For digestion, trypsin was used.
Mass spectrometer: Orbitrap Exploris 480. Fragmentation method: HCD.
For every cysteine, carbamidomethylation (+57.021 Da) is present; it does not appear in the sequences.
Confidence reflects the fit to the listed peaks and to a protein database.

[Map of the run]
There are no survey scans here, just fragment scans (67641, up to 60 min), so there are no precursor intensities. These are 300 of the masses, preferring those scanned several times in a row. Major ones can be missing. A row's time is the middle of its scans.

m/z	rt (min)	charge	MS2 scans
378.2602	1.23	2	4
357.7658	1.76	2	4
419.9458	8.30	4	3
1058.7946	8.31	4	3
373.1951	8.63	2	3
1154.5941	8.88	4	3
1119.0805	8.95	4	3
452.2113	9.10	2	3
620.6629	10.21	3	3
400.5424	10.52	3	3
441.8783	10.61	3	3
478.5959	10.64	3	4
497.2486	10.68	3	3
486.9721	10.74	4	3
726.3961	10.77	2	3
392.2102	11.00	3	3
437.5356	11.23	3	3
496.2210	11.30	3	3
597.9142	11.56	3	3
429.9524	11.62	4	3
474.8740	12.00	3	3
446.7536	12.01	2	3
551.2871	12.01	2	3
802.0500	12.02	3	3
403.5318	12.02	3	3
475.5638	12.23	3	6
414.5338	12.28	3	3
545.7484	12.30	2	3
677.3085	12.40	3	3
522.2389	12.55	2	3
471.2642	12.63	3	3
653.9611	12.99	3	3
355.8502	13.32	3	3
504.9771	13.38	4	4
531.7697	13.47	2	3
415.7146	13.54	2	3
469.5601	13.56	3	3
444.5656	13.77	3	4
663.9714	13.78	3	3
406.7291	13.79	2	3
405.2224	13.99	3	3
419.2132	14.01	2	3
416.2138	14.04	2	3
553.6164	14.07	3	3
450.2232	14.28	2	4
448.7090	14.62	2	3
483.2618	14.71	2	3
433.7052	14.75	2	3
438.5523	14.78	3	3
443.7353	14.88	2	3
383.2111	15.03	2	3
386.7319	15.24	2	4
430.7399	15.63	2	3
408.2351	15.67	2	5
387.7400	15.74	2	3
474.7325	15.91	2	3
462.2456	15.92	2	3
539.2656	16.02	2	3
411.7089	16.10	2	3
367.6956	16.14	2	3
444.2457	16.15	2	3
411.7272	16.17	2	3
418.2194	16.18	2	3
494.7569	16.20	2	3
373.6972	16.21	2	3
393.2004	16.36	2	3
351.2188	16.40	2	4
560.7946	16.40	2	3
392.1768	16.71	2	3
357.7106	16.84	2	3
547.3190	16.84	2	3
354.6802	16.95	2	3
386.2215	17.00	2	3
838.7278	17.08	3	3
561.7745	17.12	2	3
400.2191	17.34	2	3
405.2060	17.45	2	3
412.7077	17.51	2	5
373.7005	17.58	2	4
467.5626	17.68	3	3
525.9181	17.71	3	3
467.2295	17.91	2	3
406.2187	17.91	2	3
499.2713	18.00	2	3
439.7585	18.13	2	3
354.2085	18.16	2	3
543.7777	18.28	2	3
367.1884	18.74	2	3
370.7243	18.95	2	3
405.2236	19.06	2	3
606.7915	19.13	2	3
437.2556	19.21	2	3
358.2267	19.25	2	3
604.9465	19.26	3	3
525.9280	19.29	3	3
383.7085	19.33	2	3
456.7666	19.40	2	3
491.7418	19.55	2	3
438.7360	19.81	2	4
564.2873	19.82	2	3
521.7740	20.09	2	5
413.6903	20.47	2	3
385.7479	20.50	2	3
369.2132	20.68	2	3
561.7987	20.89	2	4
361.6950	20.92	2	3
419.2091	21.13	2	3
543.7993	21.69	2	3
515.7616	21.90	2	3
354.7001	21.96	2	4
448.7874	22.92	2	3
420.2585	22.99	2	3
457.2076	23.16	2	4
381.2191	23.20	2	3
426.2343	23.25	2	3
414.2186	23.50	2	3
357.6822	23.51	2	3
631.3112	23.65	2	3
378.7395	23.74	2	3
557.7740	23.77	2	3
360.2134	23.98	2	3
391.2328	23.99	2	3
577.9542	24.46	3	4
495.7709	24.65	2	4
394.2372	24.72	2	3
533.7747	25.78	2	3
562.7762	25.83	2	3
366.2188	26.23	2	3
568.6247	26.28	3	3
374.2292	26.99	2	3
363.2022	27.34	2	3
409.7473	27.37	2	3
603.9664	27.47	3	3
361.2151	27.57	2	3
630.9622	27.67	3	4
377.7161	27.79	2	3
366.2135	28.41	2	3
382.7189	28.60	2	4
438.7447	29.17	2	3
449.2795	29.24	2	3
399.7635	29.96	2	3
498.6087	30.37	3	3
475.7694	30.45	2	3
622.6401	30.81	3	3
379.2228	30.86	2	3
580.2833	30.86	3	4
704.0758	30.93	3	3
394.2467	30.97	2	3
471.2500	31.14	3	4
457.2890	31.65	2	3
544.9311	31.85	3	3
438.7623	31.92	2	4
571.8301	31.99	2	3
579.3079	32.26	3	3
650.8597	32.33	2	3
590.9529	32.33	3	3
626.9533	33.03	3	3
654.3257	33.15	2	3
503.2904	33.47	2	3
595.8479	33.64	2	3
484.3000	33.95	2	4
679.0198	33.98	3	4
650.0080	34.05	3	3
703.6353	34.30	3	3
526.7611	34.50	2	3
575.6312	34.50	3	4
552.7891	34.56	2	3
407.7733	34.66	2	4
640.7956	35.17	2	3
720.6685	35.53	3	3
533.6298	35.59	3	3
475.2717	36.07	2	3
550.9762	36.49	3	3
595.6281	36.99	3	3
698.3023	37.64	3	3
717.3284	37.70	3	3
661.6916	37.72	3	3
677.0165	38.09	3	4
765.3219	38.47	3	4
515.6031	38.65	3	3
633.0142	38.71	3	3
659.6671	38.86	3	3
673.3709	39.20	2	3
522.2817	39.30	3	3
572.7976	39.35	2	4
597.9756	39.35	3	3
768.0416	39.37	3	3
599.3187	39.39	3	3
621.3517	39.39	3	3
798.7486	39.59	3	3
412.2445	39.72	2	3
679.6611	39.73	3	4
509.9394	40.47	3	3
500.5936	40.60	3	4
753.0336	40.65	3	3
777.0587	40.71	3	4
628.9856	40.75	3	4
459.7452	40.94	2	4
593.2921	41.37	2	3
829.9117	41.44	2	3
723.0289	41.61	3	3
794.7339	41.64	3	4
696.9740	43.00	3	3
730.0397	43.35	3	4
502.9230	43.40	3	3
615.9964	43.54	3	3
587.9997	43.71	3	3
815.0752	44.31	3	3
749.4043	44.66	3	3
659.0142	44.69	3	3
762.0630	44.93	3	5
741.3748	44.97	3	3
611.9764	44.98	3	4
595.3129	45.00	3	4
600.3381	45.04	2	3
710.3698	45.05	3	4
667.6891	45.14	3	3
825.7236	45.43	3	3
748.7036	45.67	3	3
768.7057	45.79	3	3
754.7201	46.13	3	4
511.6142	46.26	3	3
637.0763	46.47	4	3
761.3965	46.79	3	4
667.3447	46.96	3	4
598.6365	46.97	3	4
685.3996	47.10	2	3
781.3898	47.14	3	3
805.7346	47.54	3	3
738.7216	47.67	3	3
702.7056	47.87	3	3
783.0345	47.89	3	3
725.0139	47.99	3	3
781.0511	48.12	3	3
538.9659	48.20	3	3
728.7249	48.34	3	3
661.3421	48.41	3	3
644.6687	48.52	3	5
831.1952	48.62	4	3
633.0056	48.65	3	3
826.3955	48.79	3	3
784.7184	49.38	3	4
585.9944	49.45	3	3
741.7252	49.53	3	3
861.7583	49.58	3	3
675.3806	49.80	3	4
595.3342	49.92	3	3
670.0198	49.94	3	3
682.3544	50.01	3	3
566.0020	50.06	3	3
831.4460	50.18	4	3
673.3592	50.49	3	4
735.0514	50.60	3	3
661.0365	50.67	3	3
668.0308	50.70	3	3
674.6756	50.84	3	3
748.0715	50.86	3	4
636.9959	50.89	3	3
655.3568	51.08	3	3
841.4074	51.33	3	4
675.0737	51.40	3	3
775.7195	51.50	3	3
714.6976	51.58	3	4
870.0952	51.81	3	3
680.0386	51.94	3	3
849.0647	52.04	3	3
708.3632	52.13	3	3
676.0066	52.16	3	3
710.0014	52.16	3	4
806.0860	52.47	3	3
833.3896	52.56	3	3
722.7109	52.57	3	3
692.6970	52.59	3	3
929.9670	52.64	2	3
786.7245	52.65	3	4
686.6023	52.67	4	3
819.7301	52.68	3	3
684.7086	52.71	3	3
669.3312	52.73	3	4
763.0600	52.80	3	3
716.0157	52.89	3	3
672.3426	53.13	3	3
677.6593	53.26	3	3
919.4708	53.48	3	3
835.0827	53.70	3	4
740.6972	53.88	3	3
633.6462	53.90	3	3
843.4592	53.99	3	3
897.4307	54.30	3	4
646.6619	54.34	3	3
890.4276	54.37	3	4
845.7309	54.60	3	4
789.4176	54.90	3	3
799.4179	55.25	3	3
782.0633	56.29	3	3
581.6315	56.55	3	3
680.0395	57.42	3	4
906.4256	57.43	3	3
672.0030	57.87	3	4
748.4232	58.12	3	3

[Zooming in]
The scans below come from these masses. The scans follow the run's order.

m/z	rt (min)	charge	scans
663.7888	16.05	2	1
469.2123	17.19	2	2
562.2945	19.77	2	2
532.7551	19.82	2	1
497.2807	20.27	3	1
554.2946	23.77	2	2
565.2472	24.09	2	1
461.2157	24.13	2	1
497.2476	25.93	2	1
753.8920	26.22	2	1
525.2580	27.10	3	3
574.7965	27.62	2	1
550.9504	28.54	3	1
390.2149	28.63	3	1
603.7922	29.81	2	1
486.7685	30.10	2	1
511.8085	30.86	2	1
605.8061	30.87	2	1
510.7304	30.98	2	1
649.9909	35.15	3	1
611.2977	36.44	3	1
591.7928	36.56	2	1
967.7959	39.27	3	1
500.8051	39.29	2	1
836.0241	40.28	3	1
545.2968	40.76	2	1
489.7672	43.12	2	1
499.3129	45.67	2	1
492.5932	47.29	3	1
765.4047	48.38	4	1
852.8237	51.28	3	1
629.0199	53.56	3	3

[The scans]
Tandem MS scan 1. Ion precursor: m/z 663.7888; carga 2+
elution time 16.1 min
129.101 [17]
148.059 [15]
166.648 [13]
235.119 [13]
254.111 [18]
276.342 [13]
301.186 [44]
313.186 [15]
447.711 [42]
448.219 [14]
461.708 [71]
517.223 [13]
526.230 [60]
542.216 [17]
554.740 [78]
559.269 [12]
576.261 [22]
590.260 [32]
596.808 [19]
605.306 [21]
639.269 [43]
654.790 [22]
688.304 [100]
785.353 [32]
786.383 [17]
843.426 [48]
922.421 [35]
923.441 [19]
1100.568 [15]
Putative peptide: TRDWEPHEGAE [0.99]
Peak labels: 148.059: y1, 235.119: internal-PH, 461.708: b7^2+, 517.223: b8-18^2+, 526.230: b8^2+, 542.216: y5, 554.740: b9^2+, 559.269: b4, 590.260: b10^2+, 639.269: y6, 654.790: parent-18^2+, 688.304: b5, 785.353: b6, 922.421: b7

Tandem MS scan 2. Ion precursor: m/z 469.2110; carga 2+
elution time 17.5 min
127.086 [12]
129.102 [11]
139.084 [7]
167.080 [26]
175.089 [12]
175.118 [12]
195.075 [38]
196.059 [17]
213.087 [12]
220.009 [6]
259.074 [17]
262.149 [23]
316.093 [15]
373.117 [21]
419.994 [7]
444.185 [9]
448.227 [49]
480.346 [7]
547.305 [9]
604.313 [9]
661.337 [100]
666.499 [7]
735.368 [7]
Putative peptide: EM[Oxidation]GGVWSR [0.90]
Peak labels: 175.118: y1, 213.087: b2-64, 259.074: b2-18, 262.149: y2, 316.093: b3-18, 373.117: b4-18, 448.227: y3, 604.313: y5, 661.337: y6

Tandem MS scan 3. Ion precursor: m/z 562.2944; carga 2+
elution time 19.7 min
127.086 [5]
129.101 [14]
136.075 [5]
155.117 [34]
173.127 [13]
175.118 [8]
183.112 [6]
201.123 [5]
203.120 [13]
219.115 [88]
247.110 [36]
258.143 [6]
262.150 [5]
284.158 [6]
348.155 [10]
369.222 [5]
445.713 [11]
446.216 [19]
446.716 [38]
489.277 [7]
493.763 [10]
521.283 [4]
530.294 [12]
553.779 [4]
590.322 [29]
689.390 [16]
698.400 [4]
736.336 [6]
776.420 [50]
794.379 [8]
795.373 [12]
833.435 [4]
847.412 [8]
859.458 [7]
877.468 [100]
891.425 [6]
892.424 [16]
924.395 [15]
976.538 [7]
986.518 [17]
Putative peptide: M[Oxidation]VTSVTNLSR [0.99]
Peak labels: 173.127: internal-VT-28, 175.118: y1, 183.112: b2-64, 201.123: internal-VT, 219.115: a2, 247.110: b2, 262.150: y2, 284.158: b3-64, 348.155: b3, 489.277: y4, 530.294: parent-64^2+, 553.779: parent-17^2+, 590.322: y5, 689.390: y6, 776.420: y7, 859.458: y8-18, 877.468: y8, 976.538: y9

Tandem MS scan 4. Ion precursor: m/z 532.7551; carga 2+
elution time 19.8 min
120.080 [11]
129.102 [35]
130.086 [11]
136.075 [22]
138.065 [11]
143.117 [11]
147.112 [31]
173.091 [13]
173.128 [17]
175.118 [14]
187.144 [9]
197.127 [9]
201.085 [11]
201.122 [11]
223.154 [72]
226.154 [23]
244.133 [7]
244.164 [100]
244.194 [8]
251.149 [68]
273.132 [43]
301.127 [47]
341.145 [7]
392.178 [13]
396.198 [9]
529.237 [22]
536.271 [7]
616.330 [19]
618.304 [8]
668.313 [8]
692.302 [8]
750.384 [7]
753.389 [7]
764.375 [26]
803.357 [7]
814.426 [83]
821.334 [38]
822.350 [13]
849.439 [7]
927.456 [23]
Putative peptide: HYLDYEPK [0.99]
Peak labels: 129.102: y1-18, 130.086: y1-17, 136.075: immonium Y, 147.112: y1, 226.154: y2-18, 244.164: y2, 273.132: a2, 301.127: b2, 392.178: internal-YLD, 396.198: b3-18, 529.237: b4, 536.271: y4, 692.302: b5, 764.375: y6, 821.334: b6, 927.456: y7

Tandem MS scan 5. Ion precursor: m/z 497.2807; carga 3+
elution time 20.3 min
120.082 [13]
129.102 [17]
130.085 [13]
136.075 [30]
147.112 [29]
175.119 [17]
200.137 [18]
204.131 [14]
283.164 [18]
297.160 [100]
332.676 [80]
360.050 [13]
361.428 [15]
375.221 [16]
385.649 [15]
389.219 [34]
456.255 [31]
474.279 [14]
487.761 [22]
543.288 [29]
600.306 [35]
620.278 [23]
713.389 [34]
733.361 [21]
Putative peptide: RGQ[Deamidated]IHALIGPNGAGK [0.55]; alternatively AGERHIIIGPNGAGK [0.40]
Different peptides fit this precursor.
Peak labels (best match): 129.102: y1-18, 130.085: y1-17, 147.112: y1, 204.131: y2, 297.160: b5^2+, 332.676: b6^2+, 389.219: b7^2+, 456.255: b4, 474.279: b9^2+, 543.288: y6, 600.306: y7, 713.389: y8

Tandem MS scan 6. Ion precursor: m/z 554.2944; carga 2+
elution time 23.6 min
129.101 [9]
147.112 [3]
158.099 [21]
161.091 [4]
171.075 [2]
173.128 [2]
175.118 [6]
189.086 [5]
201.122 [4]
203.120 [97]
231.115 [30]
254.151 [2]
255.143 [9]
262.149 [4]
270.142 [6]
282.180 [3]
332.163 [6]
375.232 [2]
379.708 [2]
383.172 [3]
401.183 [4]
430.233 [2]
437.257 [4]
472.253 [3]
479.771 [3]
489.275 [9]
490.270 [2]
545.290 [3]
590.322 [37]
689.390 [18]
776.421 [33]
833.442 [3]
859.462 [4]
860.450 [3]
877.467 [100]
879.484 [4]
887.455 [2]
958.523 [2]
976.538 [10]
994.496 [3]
Relative to scan 3, the neutral mass is about 16.00 Da lighter. Shared peaks include that scan's y1, y2, y4, y5, y6, y7, y8 and y9. Shifted by that mass: that scan's b2 to 231.115, b3 to 332.163.
Putative peptide: MVTSVTNLSR [0.99]
Peak labels: 161.091: internal-TS-28, 171.075: internal-TS-18, 173.128: internal-VT-28, 175.118: y1, 189.086: internal-TS, 201.122: internal-VT, 203.120: a2, 231.115: b2, 262.149: y2, 332.163: b3, 375.232: y3, 379.708: y7-18^2+, 401.183: b4-18, 430.233: y8-18^2+, 472.253: y4-17, 479.771: y9-18^2+, 489.275: y4, 545.290: parent-18^2+, 590.322: y5, 689.390: y6, 776.421: y7, 859.462: y8-18, 860.450: y8-17, 877.467: y8, 958.523: y9-18, 976.538: y9

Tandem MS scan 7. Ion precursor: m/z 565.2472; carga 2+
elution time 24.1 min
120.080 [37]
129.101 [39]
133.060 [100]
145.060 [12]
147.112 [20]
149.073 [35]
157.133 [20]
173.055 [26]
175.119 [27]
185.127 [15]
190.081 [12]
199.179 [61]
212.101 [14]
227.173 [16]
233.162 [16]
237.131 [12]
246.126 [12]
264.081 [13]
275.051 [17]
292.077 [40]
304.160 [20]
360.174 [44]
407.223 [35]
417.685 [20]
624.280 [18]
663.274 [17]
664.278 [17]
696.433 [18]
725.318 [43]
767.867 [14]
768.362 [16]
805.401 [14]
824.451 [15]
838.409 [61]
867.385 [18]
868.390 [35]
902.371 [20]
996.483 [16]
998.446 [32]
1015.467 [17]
Putative peptide: MCLTGCPYK [0.99]
Peak labels: 129.101: y1-18, 147.112: y1, 264.081: a2, 292.077: b2, 407.223: y3, 624.280: y5, 725.318: y6, 838.409: y7, 998.446: y8

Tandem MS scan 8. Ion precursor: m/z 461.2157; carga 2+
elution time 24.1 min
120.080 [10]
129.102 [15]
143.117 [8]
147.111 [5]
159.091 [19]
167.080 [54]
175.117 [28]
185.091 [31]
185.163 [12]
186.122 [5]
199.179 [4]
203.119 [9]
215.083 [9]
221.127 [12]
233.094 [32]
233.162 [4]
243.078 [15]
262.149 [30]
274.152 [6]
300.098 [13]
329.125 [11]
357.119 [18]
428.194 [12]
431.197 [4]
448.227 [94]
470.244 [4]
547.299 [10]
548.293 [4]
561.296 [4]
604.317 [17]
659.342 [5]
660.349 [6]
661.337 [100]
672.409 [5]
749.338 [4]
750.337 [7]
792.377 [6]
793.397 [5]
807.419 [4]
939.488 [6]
Compared with scan 2, this peptide measures about 15.99 Da lighter. The peaks in common include scan 2's y1, y2, y3, y5 and y6.
Putative peptide: EMGGVWSR [0.99]
Peak labels: 159.091: immonium W, 175.117: y1, 233.094: a2, 243.078: b2-18, 262.149: y2, 274.152: y4^2+, 300.098: b3-18, 357.119: b4-18, 431.197: y3-17, 448.227: y3, 547.299: y4, 604.317: y5, 661.337: y6, 792.377: y7

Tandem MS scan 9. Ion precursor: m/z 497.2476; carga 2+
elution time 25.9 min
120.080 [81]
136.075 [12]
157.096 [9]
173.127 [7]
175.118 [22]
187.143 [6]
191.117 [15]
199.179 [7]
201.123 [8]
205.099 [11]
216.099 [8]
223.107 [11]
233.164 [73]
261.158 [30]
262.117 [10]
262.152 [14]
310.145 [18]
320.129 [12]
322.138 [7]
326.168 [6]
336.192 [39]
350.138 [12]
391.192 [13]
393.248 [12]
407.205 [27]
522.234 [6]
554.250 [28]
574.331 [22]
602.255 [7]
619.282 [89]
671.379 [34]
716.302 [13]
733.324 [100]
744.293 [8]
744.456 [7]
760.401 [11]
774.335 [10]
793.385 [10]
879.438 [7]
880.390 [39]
Putative peptide: not identified

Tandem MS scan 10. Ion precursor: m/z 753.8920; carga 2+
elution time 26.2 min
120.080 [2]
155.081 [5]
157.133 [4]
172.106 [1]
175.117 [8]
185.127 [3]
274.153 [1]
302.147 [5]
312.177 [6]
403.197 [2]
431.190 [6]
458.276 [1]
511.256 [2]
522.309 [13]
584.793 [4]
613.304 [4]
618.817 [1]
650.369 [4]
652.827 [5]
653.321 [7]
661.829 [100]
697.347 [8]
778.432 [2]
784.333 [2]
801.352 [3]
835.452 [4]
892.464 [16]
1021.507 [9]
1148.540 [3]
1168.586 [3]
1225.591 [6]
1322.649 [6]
Putative peptide: IAPGFEGGQQPLHR [0.99]
Peak labels: 120.080: immonium F, 155.081: internal-PG, 157.133: a2, 175.117: y1, 185.127: b2, 302.147: internal-PGF, 312.177: y2, 431.190: internal-PGFE, 511.256: y9^2+, 522.309: y4, 584.793: y10^2+, 613.304: y11^2+, 650.369: y5, 652.827: y12-18^2+, 653.321: y12-17^2+, 661.829: y12^2+, 697.347: y13^2+, 778.432: y6, 835.452: y7, 892.464: y8, 1021.507: y9, 1168.586: y10, 1225.591: y11, 1322.649: y12

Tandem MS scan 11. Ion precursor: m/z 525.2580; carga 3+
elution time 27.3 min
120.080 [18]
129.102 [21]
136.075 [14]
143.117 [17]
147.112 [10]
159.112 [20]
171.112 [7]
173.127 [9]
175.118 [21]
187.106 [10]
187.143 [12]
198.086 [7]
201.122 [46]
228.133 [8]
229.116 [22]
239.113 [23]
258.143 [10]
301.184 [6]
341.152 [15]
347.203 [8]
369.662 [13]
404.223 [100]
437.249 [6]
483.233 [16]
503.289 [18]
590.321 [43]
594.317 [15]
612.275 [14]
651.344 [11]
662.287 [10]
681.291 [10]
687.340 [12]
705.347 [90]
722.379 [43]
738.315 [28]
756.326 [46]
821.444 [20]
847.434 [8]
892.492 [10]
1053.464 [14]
Putative peptide: HTPFESGIDSVGTAR [0.99]
Peak labels: 120.080: immonium F, 143.117: internal-GI-28, 159.112: internal-SV-28, 171.112: internal-GI, 175.118: y1, 187.106: internal-SV, 201.122: internal-ID-28, 229.116: internal-ID, 239.113: b2, 258.143: internal-SGI, 341.152: b6-18^2+, 347.203: y3, 369.662: b7-18^2+, 404.223: y4, 483.233: b4, 503.289: y5, 590.321: y6, 612.275: b5, 681.291: b6-18, 687.340: y7-18, 705.347: y7, 738.315: b7-18, 756.326: b7, 1053.464: b10-18

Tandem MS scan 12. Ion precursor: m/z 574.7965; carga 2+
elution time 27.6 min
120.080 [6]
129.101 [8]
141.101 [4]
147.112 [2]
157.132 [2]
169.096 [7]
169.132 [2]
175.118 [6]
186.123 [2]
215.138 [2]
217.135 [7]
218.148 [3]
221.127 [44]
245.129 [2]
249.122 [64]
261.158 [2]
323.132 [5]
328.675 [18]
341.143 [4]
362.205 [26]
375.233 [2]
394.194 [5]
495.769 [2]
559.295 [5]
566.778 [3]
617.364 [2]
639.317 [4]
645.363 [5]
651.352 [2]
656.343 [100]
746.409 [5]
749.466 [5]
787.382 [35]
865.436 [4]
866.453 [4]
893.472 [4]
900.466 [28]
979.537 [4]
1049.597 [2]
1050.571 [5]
Putative peptide: TFIMPGQQAR [0.99]
Peak labels: 120.080: immonium F, 175.118: y1, 217.135: internal-IM-28, 221.127: a2, 245.129: internal-IM, 249.122: b2, 261.158: internal-FI, 328.675: y6^2+, 362.205: b3, 394.194: y7^2+, 559.295: y5, 639.317: y6-17, 656.343: y6, 787.382: y7, 900.466: y8

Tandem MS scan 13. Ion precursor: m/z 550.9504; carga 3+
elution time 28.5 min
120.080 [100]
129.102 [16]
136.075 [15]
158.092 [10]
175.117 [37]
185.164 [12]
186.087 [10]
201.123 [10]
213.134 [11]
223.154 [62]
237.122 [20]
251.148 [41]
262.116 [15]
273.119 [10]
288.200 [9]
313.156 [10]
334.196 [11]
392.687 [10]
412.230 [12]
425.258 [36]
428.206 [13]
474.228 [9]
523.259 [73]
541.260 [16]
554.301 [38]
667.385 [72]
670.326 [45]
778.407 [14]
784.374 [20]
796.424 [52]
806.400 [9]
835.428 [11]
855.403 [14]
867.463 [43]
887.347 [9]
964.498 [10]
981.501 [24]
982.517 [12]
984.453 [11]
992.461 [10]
Putative peptide: HISGQFNAELEHIR [0.99]
Peak labels: 120.080: immonium F, 158.092: y1-17, 175.117: y1, 186.087: internal-GQ, 201.123: internal-IS, 213.134: y3^2+, 223.154: a2, 251.148: b2, 262.116: internal-FN, 273.119: internal-SGQ, 288.200: y2, 334.196: y5^2+, 392.687: b7^2+, 425.258: y3, 428.206: b8^2+, 523.259: b5, 554.301: y4, 667.385: y5, 670.326: b6, 778.407: y6-18, 784.374: b7, 796.424: y6, 855.403: b8, 867.463: y7, 981.501: y8, 984.453: b9

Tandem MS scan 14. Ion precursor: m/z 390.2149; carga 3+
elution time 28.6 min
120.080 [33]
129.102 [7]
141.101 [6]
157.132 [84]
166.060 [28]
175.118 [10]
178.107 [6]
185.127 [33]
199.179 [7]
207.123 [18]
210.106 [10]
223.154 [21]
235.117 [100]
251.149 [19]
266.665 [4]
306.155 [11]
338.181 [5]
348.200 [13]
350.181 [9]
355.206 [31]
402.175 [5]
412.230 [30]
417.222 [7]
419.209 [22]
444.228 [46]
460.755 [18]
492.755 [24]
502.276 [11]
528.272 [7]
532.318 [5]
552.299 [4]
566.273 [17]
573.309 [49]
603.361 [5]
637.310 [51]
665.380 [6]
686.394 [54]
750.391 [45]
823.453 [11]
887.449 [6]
Putative peptide: LAPHIAFPM[Oxidation]R [0.99]
Peak labels: 120.080: immonium F, 157.132: a2, 175.118: y1, 178.107: y3-64^2+, 185.127: b2, 207.123: internal-PH-28, 210.106: y3^2+, 223.154: internal-HI-28, 235.117: internal-PH, 251.149: internal-HI, 266.665: b5^2+, 306.155: internal-APH, 348.200: internal-PHI, 355.206: y3-64, 402.175: y3-17, 412.230: y7-64^2+, 419.209: y3, 444.228: y7^2+, 460.755: y8-64^2+, 492.755: y8^2+, 502.276: y4-64, 528.272: y9^2+, 532.318: b5, 566.273: y4, 573.309: y5-64, 603.361: b6, 637.310: y5, 686.394: y6-64, 750.391: y6, 823.453: y7-64, 887.449: y7

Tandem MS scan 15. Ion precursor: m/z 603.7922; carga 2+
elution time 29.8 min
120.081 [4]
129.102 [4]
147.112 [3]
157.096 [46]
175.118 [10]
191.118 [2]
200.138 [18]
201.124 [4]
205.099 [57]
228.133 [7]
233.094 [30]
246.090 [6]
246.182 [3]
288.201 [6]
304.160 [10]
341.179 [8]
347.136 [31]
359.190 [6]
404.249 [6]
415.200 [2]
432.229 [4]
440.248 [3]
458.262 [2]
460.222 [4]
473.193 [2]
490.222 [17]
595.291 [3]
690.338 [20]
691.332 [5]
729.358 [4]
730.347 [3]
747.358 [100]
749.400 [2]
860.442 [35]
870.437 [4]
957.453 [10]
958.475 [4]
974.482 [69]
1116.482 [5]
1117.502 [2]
Putative peptide: unassigned

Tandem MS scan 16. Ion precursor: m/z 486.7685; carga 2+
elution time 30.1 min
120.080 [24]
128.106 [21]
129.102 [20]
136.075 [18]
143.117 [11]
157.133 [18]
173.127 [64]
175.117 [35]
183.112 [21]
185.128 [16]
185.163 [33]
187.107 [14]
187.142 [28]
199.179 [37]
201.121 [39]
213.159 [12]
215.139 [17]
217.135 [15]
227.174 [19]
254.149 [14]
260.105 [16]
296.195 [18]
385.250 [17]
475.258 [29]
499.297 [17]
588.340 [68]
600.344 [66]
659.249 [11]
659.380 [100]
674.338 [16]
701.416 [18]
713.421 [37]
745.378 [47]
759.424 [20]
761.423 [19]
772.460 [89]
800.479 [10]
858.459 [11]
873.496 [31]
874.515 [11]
Putative peptide: AGMLTNPLR [0.99]
Peak labels: 175.117: y1, 260.105: b3, 385.250: y3, 499.297: y4, 600.344: y5, 713.421: y6

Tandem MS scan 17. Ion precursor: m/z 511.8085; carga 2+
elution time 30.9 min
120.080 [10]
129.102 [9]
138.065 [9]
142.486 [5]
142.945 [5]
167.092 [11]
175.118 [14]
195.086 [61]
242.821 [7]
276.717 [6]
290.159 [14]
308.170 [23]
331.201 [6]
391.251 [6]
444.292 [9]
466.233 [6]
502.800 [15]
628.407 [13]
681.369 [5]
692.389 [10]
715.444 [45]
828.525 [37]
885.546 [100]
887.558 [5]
Putative peptide: HGLSALLVGR [0.99]
Peak labels: 167.092: a2, 175.118: y1, 195.086: b2, 290.159: b3-18, 308.170: b3, 444.292: y4, 466.233: b5, 502.800: parent-18^2+, 628.407: y6, 715.444: y7, 828.525: y8, 885.546: y9

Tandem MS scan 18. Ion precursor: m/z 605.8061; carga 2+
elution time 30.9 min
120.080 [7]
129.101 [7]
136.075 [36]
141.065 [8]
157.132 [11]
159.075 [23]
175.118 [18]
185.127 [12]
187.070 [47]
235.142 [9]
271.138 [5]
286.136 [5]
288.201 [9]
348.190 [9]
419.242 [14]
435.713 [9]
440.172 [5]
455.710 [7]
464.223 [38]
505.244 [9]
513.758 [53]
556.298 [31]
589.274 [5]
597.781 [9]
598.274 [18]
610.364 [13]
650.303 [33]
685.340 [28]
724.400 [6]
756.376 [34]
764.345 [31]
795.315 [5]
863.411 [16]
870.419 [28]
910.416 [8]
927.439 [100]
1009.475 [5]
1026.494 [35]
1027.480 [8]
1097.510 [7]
Putative peptide: IAYVNPAFCR [0.99]
Peak labels: 120.080: immonium F, 136.075: immonium Y, 157.132: a2, 175.118: y1, 185.127: b2, 348.190: b3, 650.303: y5, 764.345: y6, 863.411: y7, 1097.510: y9

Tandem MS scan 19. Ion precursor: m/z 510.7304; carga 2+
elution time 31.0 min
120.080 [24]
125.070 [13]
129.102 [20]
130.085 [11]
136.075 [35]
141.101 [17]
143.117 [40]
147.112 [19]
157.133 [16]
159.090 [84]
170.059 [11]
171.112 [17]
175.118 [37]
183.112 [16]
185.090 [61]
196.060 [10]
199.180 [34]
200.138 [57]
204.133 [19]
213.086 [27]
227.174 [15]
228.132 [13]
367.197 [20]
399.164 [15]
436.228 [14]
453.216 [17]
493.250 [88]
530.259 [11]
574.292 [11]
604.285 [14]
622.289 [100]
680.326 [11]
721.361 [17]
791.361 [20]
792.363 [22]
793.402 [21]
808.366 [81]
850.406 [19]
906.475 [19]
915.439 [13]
Putative peptide: DPWEGFNR [0.99]
Peak labels: 120.080: immonium F, 159.090: immonium W, 175.118: y1, 185.090: a2, 213.086: b2, 399.164: b3, 436.228: y3, 453.216: y7^2+, 493.250: y4, 604.285: y5-18, 622.289: y5, 808.366: y6

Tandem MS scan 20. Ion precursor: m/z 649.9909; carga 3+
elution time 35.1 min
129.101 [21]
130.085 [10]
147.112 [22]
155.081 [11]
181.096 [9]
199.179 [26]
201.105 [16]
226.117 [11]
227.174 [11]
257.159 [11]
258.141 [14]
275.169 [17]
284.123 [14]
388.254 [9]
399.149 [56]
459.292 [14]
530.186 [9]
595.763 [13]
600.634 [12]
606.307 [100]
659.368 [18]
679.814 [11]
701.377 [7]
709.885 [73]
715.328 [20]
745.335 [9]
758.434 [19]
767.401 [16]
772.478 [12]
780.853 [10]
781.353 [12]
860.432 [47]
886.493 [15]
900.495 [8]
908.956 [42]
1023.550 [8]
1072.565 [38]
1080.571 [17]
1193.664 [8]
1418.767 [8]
Putative peptide: MPGEDPQLGHQVAEALQK [0.99]
Peak labels: 129.101: y1-18, 130.085: y1-17, 147.112: y1, 155.081: internal-PG, 201.105: a2, 226.117: internal-PQ, 257.159: y2-18, 258.141: y2-17, 275.169: y2, 284.123: internal-PGE, 388.254: y3, 399.149: internal-PGED, 459.292: y4, 530.186: b5, 595.763: b11^2+, 606.307: y17^3+, 659.368: y6, 701.377: y13-17^2+, 709.885: y13^2+, 745.335: b14^2+, 758.434: y7, 767.401: y14^2+, 780.853: b15^2+, 781.353: b15^2+ M+1, 860.432: y16^2+, 886.493: y8, 908.956: y17^2+, 1023.550: y9, 1080.571: y10, 1193.664: y11, 1418.767: y13

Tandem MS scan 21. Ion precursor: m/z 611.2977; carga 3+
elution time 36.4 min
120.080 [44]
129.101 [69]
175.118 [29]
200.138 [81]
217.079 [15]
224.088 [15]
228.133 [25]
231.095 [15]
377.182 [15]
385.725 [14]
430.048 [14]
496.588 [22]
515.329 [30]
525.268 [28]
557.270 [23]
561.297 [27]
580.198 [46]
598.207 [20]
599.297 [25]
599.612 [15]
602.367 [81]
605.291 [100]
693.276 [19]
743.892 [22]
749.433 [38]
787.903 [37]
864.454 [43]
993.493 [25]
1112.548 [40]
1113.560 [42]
Putative peptide: EESHDIKEDFSNLIR [0.99]
Peak labels: 120.080: immonium F, 175.118: y1, 200.138: internal-NL-28, 217.079: internal-ES, 228.133: internal-NL, 231.095: a2, 515.329: y4, 525.268: y13^3+, 561.297: y9^2+, 580.198: b5-18, 598.207: b5, 602.367: y5, 605.291: parent-18^3+, 693.276: b6-18, 743.892: y12^2+, 749.433: y6, 864.454: y7, 993.493: y8

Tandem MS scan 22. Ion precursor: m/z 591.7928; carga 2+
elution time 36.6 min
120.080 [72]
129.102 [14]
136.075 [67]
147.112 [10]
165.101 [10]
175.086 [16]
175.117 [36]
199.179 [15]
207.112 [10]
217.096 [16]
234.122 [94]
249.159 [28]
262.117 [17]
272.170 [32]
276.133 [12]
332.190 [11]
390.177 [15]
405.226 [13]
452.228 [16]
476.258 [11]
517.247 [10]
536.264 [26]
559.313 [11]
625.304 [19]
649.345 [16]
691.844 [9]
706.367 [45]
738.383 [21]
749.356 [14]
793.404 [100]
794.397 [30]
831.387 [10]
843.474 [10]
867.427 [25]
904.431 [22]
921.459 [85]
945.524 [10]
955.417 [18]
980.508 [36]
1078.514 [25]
Putative peptide: NFQSGLMMVR [0.99]
Peak labels: 120.080: immonium F, 175.117: y1, 234.122: a2, 262.117: b2, 276.133: internal-FQ, 390.177: b3, 405.226: y3, 452.228: y8-18^2+, 536.264: y4, 649.345: y5, 706.367: y6, 793.404: y7, 904.431: y8-17, 921.459: y8

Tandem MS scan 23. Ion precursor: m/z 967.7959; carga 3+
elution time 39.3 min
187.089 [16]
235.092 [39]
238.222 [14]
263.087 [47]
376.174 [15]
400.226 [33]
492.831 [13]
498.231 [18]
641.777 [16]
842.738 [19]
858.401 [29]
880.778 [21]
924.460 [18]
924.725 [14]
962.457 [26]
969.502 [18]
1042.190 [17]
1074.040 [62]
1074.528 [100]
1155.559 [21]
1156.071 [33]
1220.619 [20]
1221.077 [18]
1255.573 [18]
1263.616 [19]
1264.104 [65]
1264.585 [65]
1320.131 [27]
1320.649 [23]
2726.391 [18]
Putative peptide: MMLSEYPEVRPLFNQAHQASGDQPR [0.90]
Peak labels: 235.092: a2, 263.087: b2, 376.174: b3, 400.226: y3, 498.231: y9^2+, 842.738: y22^3+, 858.401: y8, 1074.040: y19^2+, 1155.559: y20^2+, 1156.071: y20^2+ M+1, 1263.616: y22^2+, 1320.131: y23^2+

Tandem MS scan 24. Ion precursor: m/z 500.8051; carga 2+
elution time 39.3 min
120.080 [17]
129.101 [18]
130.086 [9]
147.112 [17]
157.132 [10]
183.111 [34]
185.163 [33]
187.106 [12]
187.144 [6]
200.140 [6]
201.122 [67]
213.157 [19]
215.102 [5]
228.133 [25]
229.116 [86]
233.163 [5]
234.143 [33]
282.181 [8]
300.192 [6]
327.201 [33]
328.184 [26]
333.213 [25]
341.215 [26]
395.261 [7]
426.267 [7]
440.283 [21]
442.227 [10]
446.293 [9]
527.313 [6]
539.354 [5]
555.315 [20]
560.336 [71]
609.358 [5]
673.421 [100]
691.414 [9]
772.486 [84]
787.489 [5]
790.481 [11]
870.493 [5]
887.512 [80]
Putative peptide: LDVINLVSK [0.99]
Peak labels: 129.101: y1-18, 130.086: y1-17, 147.112: y1, 185.163: internal-VI-28, 187.106: internal-VS, 200.140: internal-IN-28, 201.122: a2, 213.157: internal-VI, 215.102: internal-DV, 228.133: internal-IN, 229.116: b2, 234.143: y2, 300.192: a3, 327.201: internal-VIN, 328.184: b3, 333.213: y3, 341.215: internal-INL, 440.283: internal-VINL, 442.227: internal-DVIN, 446.293: y4, 527.313: a5, 555.315: b5, 560.336: y5, 673.421: y6, 772.486: y7, 870.493: y8-17, 887.512: y8

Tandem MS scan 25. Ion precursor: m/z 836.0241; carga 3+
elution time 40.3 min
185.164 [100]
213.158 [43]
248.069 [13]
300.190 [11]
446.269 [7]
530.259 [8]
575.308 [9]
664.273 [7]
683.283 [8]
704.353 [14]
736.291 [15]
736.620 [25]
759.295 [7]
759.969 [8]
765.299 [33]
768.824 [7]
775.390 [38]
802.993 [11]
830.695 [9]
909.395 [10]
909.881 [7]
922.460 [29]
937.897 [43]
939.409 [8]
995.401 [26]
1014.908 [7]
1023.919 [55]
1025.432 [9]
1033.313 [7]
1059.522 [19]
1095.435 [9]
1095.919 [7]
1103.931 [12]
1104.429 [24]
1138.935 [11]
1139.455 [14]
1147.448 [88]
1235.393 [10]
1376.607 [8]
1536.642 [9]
Putative peptide: VISCGN[Deamidated]GGSHCDAMHFAEELTGR [0.98]
Peak labels: 185.164: a2, 213.158: b2, 248.069: internal-SC, 300.190: b3, 446.269: y4, 530.259: y9^2+, 575.308: y5, 704.353: y6, 736.291: y20^3+, 736.620: y20^3+ M+1, 765.299: y21^3+, 768.824: y13^2+, 775.390: y7, 802.993: y22^3+, 909.395: y16^2+, 922.460: y8, 937.897: y17^2+, 995.401: y18^2+, 1014.908: y19-18^2+, 1023.919: y19^2+, 1059.522: y9, 1095.435: y20-17^2+, 1103.931: y20^2+, 1104.429: y20^2+ M+1, 1138.935: y21-17^2+, 1147.448: y21^2+, 1376.607: y12, 1536.642: y13

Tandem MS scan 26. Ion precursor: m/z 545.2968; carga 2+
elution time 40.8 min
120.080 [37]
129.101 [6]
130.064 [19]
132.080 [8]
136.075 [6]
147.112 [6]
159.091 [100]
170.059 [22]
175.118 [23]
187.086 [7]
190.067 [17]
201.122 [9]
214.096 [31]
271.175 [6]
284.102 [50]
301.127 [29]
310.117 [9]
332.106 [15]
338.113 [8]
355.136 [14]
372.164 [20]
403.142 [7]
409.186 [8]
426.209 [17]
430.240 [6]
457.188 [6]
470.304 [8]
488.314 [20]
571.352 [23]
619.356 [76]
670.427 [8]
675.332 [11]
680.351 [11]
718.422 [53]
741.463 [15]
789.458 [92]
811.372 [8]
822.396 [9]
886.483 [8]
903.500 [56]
Putative peptide: WNAVMTVLR [0.99]
Peak labels: 159.091: immonium W, 175.118: y1, 201.122: internal-TV, 271.175: y2-17, 284.102: b2-17, 301.127: b2, 355.136: b3-17, 372.164: b3, 470.304: y4-18, 488.314: y4, 619.356: y5, 718.422: y6, 789.458: y7, 886.483: y8-17, 903.500: y8

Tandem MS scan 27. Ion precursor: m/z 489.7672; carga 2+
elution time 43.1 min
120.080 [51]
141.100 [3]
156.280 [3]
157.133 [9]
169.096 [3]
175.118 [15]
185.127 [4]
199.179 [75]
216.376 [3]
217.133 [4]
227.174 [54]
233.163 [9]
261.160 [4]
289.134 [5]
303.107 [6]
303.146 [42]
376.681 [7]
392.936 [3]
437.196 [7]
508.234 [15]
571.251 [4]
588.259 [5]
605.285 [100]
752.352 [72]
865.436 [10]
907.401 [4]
Putative peptide: ILFPAMMR [0.99]
Peak labels: 120.080: immonium F, 141.100: internal-PA-28, 169.096: internal-PA, 175.118: y1, 199.179: a2, 227.174: b2, 233.163: internal-LF-28, 261.160: internal-LF, 289.134: y2-17, 303.146: y5^2+, 376.681: y6^2+, 437.196: y3, 508.234: y4, 588.259: y5-17, 605.285: y5, 752.352: y6, 865.436: y7

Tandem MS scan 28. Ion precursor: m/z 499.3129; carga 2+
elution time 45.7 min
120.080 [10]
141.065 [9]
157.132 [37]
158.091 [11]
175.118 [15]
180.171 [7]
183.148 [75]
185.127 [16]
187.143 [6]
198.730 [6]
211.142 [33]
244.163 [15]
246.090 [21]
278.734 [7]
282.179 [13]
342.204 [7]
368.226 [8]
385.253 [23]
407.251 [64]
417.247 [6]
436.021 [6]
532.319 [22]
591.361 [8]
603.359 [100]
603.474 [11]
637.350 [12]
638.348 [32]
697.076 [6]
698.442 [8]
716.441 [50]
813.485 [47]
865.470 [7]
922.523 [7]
Putative peptide: ALPLAFPLR [0.99]
Peak labels: 120.080: immonium F, 157.132: a2, 158.091: y1-17, 175.118: y1, 183.148: internal-LP-28, 185.127: b2, 211.142: internal-LP, 282.179: b3, 368.226: y3-17, 385.253: y3, 407.251: y7^2+, 532.319: y4, 603.359: y5, 716.441: y6, 813.485: y7

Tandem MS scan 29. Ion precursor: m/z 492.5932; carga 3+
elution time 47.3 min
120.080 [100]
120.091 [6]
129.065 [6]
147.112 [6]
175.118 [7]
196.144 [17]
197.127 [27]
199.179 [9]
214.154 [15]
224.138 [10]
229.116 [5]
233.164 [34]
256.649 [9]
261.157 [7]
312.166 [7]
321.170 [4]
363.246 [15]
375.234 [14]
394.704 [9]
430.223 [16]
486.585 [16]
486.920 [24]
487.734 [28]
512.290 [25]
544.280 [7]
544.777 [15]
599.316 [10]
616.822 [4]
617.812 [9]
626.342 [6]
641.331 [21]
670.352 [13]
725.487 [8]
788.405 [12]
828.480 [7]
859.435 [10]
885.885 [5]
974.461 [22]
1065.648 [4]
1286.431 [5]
Putative peptide: QLFLDAFEHSLR [0.99]
Peak labels: 120.080: immonium F, 175.118: y1, 214.154: a2, 224.138: b2-18, 229.116: internal-LD, 233.164: internal-LF-28, 256.649: y4^2+, 261.157: internal-LF, 312.166: y5-18^2+, 321.170: y5^2+, 375.234: y3, 394.704: y6^2+, 430.223: y7^2+, 486.585: parent-18^3+, 486.920: parent-17^3+, 487.734: y8^2+, 512.290: y4, 544.280: y9^2+, 599.316: b5-18, 617.812: y10^2+, 641.331: y5, 670.352: b6-18, 788.405: y6, 859.435: y7, 974.461: y8

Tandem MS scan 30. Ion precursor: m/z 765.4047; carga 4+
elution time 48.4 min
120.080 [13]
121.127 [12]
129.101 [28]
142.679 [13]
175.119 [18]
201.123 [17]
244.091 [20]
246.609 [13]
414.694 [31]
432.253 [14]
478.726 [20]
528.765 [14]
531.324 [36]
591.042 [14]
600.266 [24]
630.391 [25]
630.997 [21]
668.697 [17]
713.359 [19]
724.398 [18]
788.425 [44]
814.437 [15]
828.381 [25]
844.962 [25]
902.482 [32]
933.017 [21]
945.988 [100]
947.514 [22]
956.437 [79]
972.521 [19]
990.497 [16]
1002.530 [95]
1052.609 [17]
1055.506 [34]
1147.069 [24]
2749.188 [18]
Putative peptide: no reliable match

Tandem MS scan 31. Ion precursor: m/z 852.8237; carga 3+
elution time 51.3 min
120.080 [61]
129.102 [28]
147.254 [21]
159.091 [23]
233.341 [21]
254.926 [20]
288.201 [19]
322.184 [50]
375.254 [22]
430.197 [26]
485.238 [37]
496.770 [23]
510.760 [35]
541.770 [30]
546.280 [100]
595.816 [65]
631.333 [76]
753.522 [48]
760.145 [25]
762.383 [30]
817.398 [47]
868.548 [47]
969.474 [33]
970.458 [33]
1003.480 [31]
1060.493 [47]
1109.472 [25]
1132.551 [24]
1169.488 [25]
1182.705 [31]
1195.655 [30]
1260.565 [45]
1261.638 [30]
Putative peptide: ERGHILEGQAVALSNIDPVIALIK [0.90]
Peak labels: 129.102: y1-18, 510.760: b9^2+, 546.280: b10^2+, 595.816: b11^2+, 631.333: b12^2+, 753.522: y7, 868.548: y8, 1182.705: y11

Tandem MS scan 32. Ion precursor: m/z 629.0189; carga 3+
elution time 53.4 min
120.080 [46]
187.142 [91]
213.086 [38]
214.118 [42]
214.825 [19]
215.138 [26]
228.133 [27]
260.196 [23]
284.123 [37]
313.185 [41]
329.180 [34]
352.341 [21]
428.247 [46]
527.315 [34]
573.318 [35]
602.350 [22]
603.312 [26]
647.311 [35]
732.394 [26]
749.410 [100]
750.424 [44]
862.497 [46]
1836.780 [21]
Putative peptide: TLNVVVNPDALFDVQIK [0.99]
Peak labels: 120.080: immonium F, 187.142: a2, 213.086: internal-PD, 214.118: internal-NV, 215.138: b2, 228.133: internal-LN, 260.196: y2, 284.123: internal-PDA, 313.185: internal-NVV, 329.180: b3, 428.247: b4, 527.315: b5, 573.318: y10^2+, 602.350: y5, 732.394: y6-17, 749.410: y6, 862.497: y7

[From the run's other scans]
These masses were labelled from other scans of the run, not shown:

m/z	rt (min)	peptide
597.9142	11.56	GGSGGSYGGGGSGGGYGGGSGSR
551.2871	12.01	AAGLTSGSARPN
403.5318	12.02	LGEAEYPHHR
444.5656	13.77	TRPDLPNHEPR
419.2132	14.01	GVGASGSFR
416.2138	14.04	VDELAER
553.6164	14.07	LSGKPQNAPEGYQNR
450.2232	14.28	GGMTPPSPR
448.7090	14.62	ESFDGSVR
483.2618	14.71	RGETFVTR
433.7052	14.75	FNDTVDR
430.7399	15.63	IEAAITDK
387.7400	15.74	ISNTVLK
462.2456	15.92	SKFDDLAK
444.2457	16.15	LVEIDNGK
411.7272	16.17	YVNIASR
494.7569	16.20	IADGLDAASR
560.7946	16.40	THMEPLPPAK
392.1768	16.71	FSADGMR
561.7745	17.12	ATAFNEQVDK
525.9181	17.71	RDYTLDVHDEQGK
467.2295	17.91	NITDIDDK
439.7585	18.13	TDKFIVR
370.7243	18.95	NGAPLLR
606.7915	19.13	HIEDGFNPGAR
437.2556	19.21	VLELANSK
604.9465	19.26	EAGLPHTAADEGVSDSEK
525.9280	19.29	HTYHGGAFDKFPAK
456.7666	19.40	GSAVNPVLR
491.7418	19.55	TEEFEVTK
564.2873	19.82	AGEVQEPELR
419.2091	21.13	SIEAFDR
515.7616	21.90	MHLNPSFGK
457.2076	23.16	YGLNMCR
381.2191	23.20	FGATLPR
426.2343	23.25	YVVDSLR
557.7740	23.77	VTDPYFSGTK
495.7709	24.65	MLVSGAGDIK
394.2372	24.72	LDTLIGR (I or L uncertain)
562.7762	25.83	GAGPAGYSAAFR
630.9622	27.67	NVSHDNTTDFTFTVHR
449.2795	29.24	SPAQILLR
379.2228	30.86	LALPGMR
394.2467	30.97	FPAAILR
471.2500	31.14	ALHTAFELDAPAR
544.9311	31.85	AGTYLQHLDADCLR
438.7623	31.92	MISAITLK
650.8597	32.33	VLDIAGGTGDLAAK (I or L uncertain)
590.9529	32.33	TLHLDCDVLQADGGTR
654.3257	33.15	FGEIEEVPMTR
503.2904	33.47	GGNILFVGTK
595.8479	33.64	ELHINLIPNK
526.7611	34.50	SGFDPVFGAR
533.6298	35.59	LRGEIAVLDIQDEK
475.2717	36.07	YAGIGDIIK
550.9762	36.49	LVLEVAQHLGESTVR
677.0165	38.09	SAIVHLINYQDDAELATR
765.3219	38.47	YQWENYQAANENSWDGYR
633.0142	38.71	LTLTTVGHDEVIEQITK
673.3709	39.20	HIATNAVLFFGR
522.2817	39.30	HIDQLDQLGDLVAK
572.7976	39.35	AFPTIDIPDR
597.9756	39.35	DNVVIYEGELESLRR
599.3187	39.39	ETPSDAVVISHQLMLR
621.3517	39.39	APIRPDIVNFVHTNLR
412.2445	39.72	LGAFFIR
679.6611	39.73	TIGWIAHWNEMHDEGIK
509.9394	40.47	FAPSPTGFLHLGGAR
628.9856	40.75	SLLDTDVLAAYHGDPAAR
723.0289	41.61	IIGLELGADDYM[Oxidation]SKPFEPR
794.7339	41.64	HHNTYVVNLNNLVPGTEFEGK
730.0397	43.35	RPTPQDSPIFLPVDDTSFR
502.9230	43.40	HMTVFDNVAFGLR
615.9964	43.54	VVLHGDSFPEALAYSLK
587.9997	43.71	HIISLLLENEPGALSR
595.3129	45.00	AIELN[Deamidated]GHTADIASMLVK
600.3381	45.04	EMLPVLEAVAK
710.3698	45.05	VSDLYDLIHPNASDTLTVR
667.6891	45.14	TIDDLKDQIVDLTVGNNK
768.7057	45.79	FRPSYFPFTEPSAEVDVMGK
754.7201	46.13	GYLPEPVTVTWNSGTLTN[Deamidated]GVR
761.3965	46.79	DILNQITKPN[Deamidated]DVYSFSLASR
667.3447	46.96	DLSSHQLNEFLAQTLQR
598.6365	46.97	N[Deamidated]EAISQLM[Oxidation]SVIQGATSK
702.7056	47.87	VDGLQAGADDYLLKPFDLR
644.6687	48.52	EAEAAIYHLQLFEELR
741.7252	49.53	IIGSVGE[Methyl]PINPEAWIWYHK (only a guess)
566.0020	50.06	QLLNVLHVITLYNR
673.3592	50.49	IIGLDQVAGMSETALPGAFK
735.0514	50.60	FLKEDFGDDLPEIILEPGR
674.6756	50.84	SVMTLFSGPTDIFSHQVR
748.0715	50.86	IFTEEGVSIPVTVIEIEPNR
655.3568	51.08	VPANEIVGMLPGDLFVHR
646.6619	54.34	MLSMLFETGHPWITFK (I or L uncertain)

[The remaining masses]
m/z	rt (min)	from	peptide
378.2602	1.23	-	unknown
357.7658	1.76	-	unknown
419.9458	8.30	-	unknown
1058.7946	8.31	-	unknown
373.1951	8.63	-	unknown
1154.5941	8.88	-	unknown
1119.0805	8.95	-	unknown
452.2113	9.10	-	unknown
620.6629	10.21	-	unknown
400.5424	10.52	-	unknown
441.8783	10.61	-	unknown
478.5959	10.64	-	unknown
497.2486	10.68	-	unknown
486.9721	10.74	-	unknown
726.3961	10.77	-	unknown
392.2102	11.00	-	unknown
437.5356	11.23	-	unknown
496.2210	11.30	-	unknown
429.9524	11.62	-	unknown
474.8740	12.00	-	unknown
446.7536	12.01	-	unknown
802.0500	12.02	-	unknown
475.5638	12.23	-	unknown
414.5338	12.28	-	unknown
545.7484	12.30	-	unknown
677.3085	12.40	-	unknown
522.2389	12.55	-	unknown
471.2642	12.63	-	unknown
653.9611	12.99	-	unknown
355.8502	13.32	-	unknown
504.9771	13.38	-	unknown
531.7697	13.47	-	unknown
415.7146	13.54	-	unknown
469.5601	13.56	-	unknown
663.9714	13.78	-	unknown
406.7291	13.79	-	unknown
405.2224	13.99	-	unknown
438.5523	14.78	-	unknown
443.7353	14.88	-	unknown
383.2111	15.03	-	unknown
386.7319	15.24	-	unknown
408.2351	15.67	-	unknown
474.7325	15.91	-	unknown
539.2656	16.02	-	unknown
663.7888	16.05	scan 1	TRDWEPHEGAE
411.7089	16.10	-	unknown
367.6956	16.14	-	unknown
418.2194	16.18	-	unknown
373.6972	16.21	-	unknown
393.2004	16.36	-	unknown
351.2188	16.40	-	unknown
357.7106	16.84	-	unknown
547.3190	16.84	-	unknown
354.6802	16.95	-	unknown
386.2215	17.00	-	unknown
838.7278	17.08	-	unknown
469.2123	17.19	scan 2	EM[Oxidation]GGVWSR
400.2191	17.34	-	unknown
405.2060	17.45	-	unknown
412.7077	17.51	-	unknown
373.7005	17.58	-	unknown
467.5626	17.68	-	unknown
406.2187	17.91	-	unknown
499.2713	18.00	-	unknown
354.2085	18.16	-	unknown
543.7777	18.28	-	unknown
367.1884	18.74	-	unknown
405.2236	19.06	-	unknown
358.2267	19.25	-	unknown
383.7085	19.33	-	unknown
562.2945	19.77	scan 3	M[Oxidation]VTSVTNLSR
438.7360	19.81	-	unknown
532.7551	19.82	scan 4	HYLDYEPK
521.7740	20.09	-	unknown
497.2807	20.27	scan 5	RGQ[Deamidated]IHALIGPNGAGK (uncertain)
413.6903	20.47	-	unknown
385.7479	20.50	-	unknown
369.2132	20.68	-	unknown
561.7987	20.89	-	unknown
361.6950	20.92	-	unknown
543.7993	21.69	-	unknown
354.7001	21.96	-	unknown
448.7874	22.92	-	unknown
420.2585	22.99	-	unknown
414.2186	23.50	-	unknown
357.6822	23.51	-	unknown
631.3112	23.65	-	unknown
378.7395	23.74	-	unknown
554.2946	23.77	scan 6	MVTSVTNLSR
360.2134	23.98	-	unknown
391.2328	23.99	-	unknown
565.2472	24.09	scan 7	MCLTGCPYK
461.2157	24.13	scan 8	EMGGVWSR
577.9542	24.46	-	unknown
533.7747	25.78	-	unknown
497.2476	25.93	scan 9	unknown
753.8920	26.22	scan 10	IAPGFEGGQQPLHR
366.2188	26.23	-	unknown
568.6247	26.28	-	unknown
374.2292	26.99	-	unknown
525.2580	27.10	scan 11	HTPFESGIDSVGTAR
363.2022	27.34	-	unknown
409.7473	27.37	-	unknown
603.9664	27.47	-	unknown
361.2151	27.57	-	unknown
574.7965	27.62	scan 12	TFIMPGQQAR
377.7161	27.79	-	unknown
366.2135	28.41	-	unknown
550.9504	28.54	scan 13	HISGQFNAELEHIR
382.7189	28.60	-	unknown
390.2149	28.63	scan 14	LAPHIAFPM[Oxidation]R
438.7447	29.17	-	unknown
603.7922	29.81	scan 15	unknown
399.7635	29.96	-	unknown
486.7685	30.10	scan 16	AGMLTNPLR
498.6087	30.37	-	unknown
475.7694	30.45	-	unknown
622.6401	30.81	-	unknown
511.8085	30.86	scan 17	HGLSALLVGR
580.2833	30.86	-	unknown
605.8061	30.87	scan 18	IAYVNPAFCR
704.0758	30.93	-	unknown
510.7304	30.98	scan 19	DPWEGFNR
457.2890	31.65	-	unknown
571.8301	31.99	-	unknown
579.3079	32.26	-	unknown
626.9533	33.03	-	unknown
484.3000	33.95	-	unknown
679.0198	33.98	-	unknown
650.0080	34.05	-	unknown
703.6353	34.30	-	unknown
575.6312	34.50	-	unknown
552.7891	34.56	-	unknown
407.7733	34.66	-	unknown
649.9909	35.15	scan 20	MPGEDPQLGHQVAEALQK
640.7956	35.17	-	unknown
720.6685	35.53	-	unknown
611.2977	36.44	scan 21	EESHDIKEDFSNLIR
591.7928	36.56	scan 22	NFQSGLMMVR
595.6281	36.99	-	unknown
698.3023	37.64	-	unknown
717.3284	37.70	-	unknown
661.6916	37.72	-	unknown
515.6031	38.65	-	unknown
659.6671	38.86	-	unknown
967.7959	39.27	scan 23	MMLSEYPEVRPLFNQAHQASGDQPR
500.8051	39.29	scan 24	LDVINLVSK
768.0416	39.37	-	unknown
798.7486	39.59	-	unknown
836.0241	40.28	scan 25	VISCGN[Deamidated]GGSHCDAMHFAEELTGR
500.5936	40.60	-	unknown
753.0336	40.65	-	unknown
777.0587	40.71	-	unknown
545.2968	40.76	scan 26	WNAVMTVLR
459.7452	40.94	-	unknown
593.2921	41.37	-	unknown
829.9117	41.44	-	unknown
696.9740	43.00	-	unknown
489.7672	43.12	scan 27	ILFPAMMR
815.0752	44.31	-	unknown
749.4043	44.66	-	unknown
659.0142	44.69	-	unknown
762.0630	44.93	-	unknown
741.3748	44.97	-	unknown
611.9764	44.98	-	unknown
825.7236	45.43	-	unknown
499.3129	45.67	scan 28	ALPLAFPLR
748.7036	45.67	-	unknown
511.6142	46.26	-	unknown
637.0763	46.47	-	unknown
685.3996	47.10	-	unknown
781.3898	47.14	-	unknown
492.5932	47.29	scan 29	QLFLDAFEHSLR
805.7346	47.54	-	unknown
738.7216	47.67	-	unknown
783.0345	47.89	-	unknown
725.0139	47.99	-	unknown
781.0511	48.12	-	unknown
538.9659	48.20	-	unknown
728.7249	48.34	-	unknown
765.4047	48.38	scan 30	unknown
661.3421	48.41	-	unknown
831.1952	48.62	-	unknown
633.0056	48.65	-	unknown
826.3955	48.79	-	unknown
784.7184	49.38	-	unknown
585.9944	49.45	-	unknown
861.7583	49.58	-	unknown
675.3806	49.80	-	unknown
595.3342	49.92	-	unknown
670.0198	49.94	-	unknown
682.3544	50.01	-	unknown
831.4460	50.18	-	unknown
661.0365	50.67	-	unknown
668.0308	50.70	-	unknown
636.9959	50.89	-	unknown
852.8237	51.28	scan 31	ERGHILEGQAVALSNIDPVIALIK
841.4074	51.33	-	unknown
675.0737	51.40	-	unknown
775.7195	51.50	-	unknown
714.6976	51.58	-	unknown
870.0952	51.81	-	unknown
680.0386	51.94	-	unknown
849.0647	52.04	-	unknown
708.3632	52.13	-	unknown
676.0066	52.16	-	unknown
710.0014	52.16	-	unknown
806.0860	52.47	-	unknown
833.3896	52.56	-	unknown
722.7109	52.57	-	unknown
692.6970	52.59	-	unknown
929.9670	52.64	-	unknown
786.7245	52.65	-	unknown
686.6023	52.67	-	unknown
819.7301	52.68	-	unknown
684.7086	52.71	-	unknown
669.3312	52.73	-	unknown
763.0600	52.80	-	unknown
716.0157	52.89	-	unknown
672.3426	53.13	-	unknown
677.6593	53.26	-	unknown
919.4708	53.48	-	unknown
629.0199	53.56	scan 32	TLNVVVNPDALFDVQIK
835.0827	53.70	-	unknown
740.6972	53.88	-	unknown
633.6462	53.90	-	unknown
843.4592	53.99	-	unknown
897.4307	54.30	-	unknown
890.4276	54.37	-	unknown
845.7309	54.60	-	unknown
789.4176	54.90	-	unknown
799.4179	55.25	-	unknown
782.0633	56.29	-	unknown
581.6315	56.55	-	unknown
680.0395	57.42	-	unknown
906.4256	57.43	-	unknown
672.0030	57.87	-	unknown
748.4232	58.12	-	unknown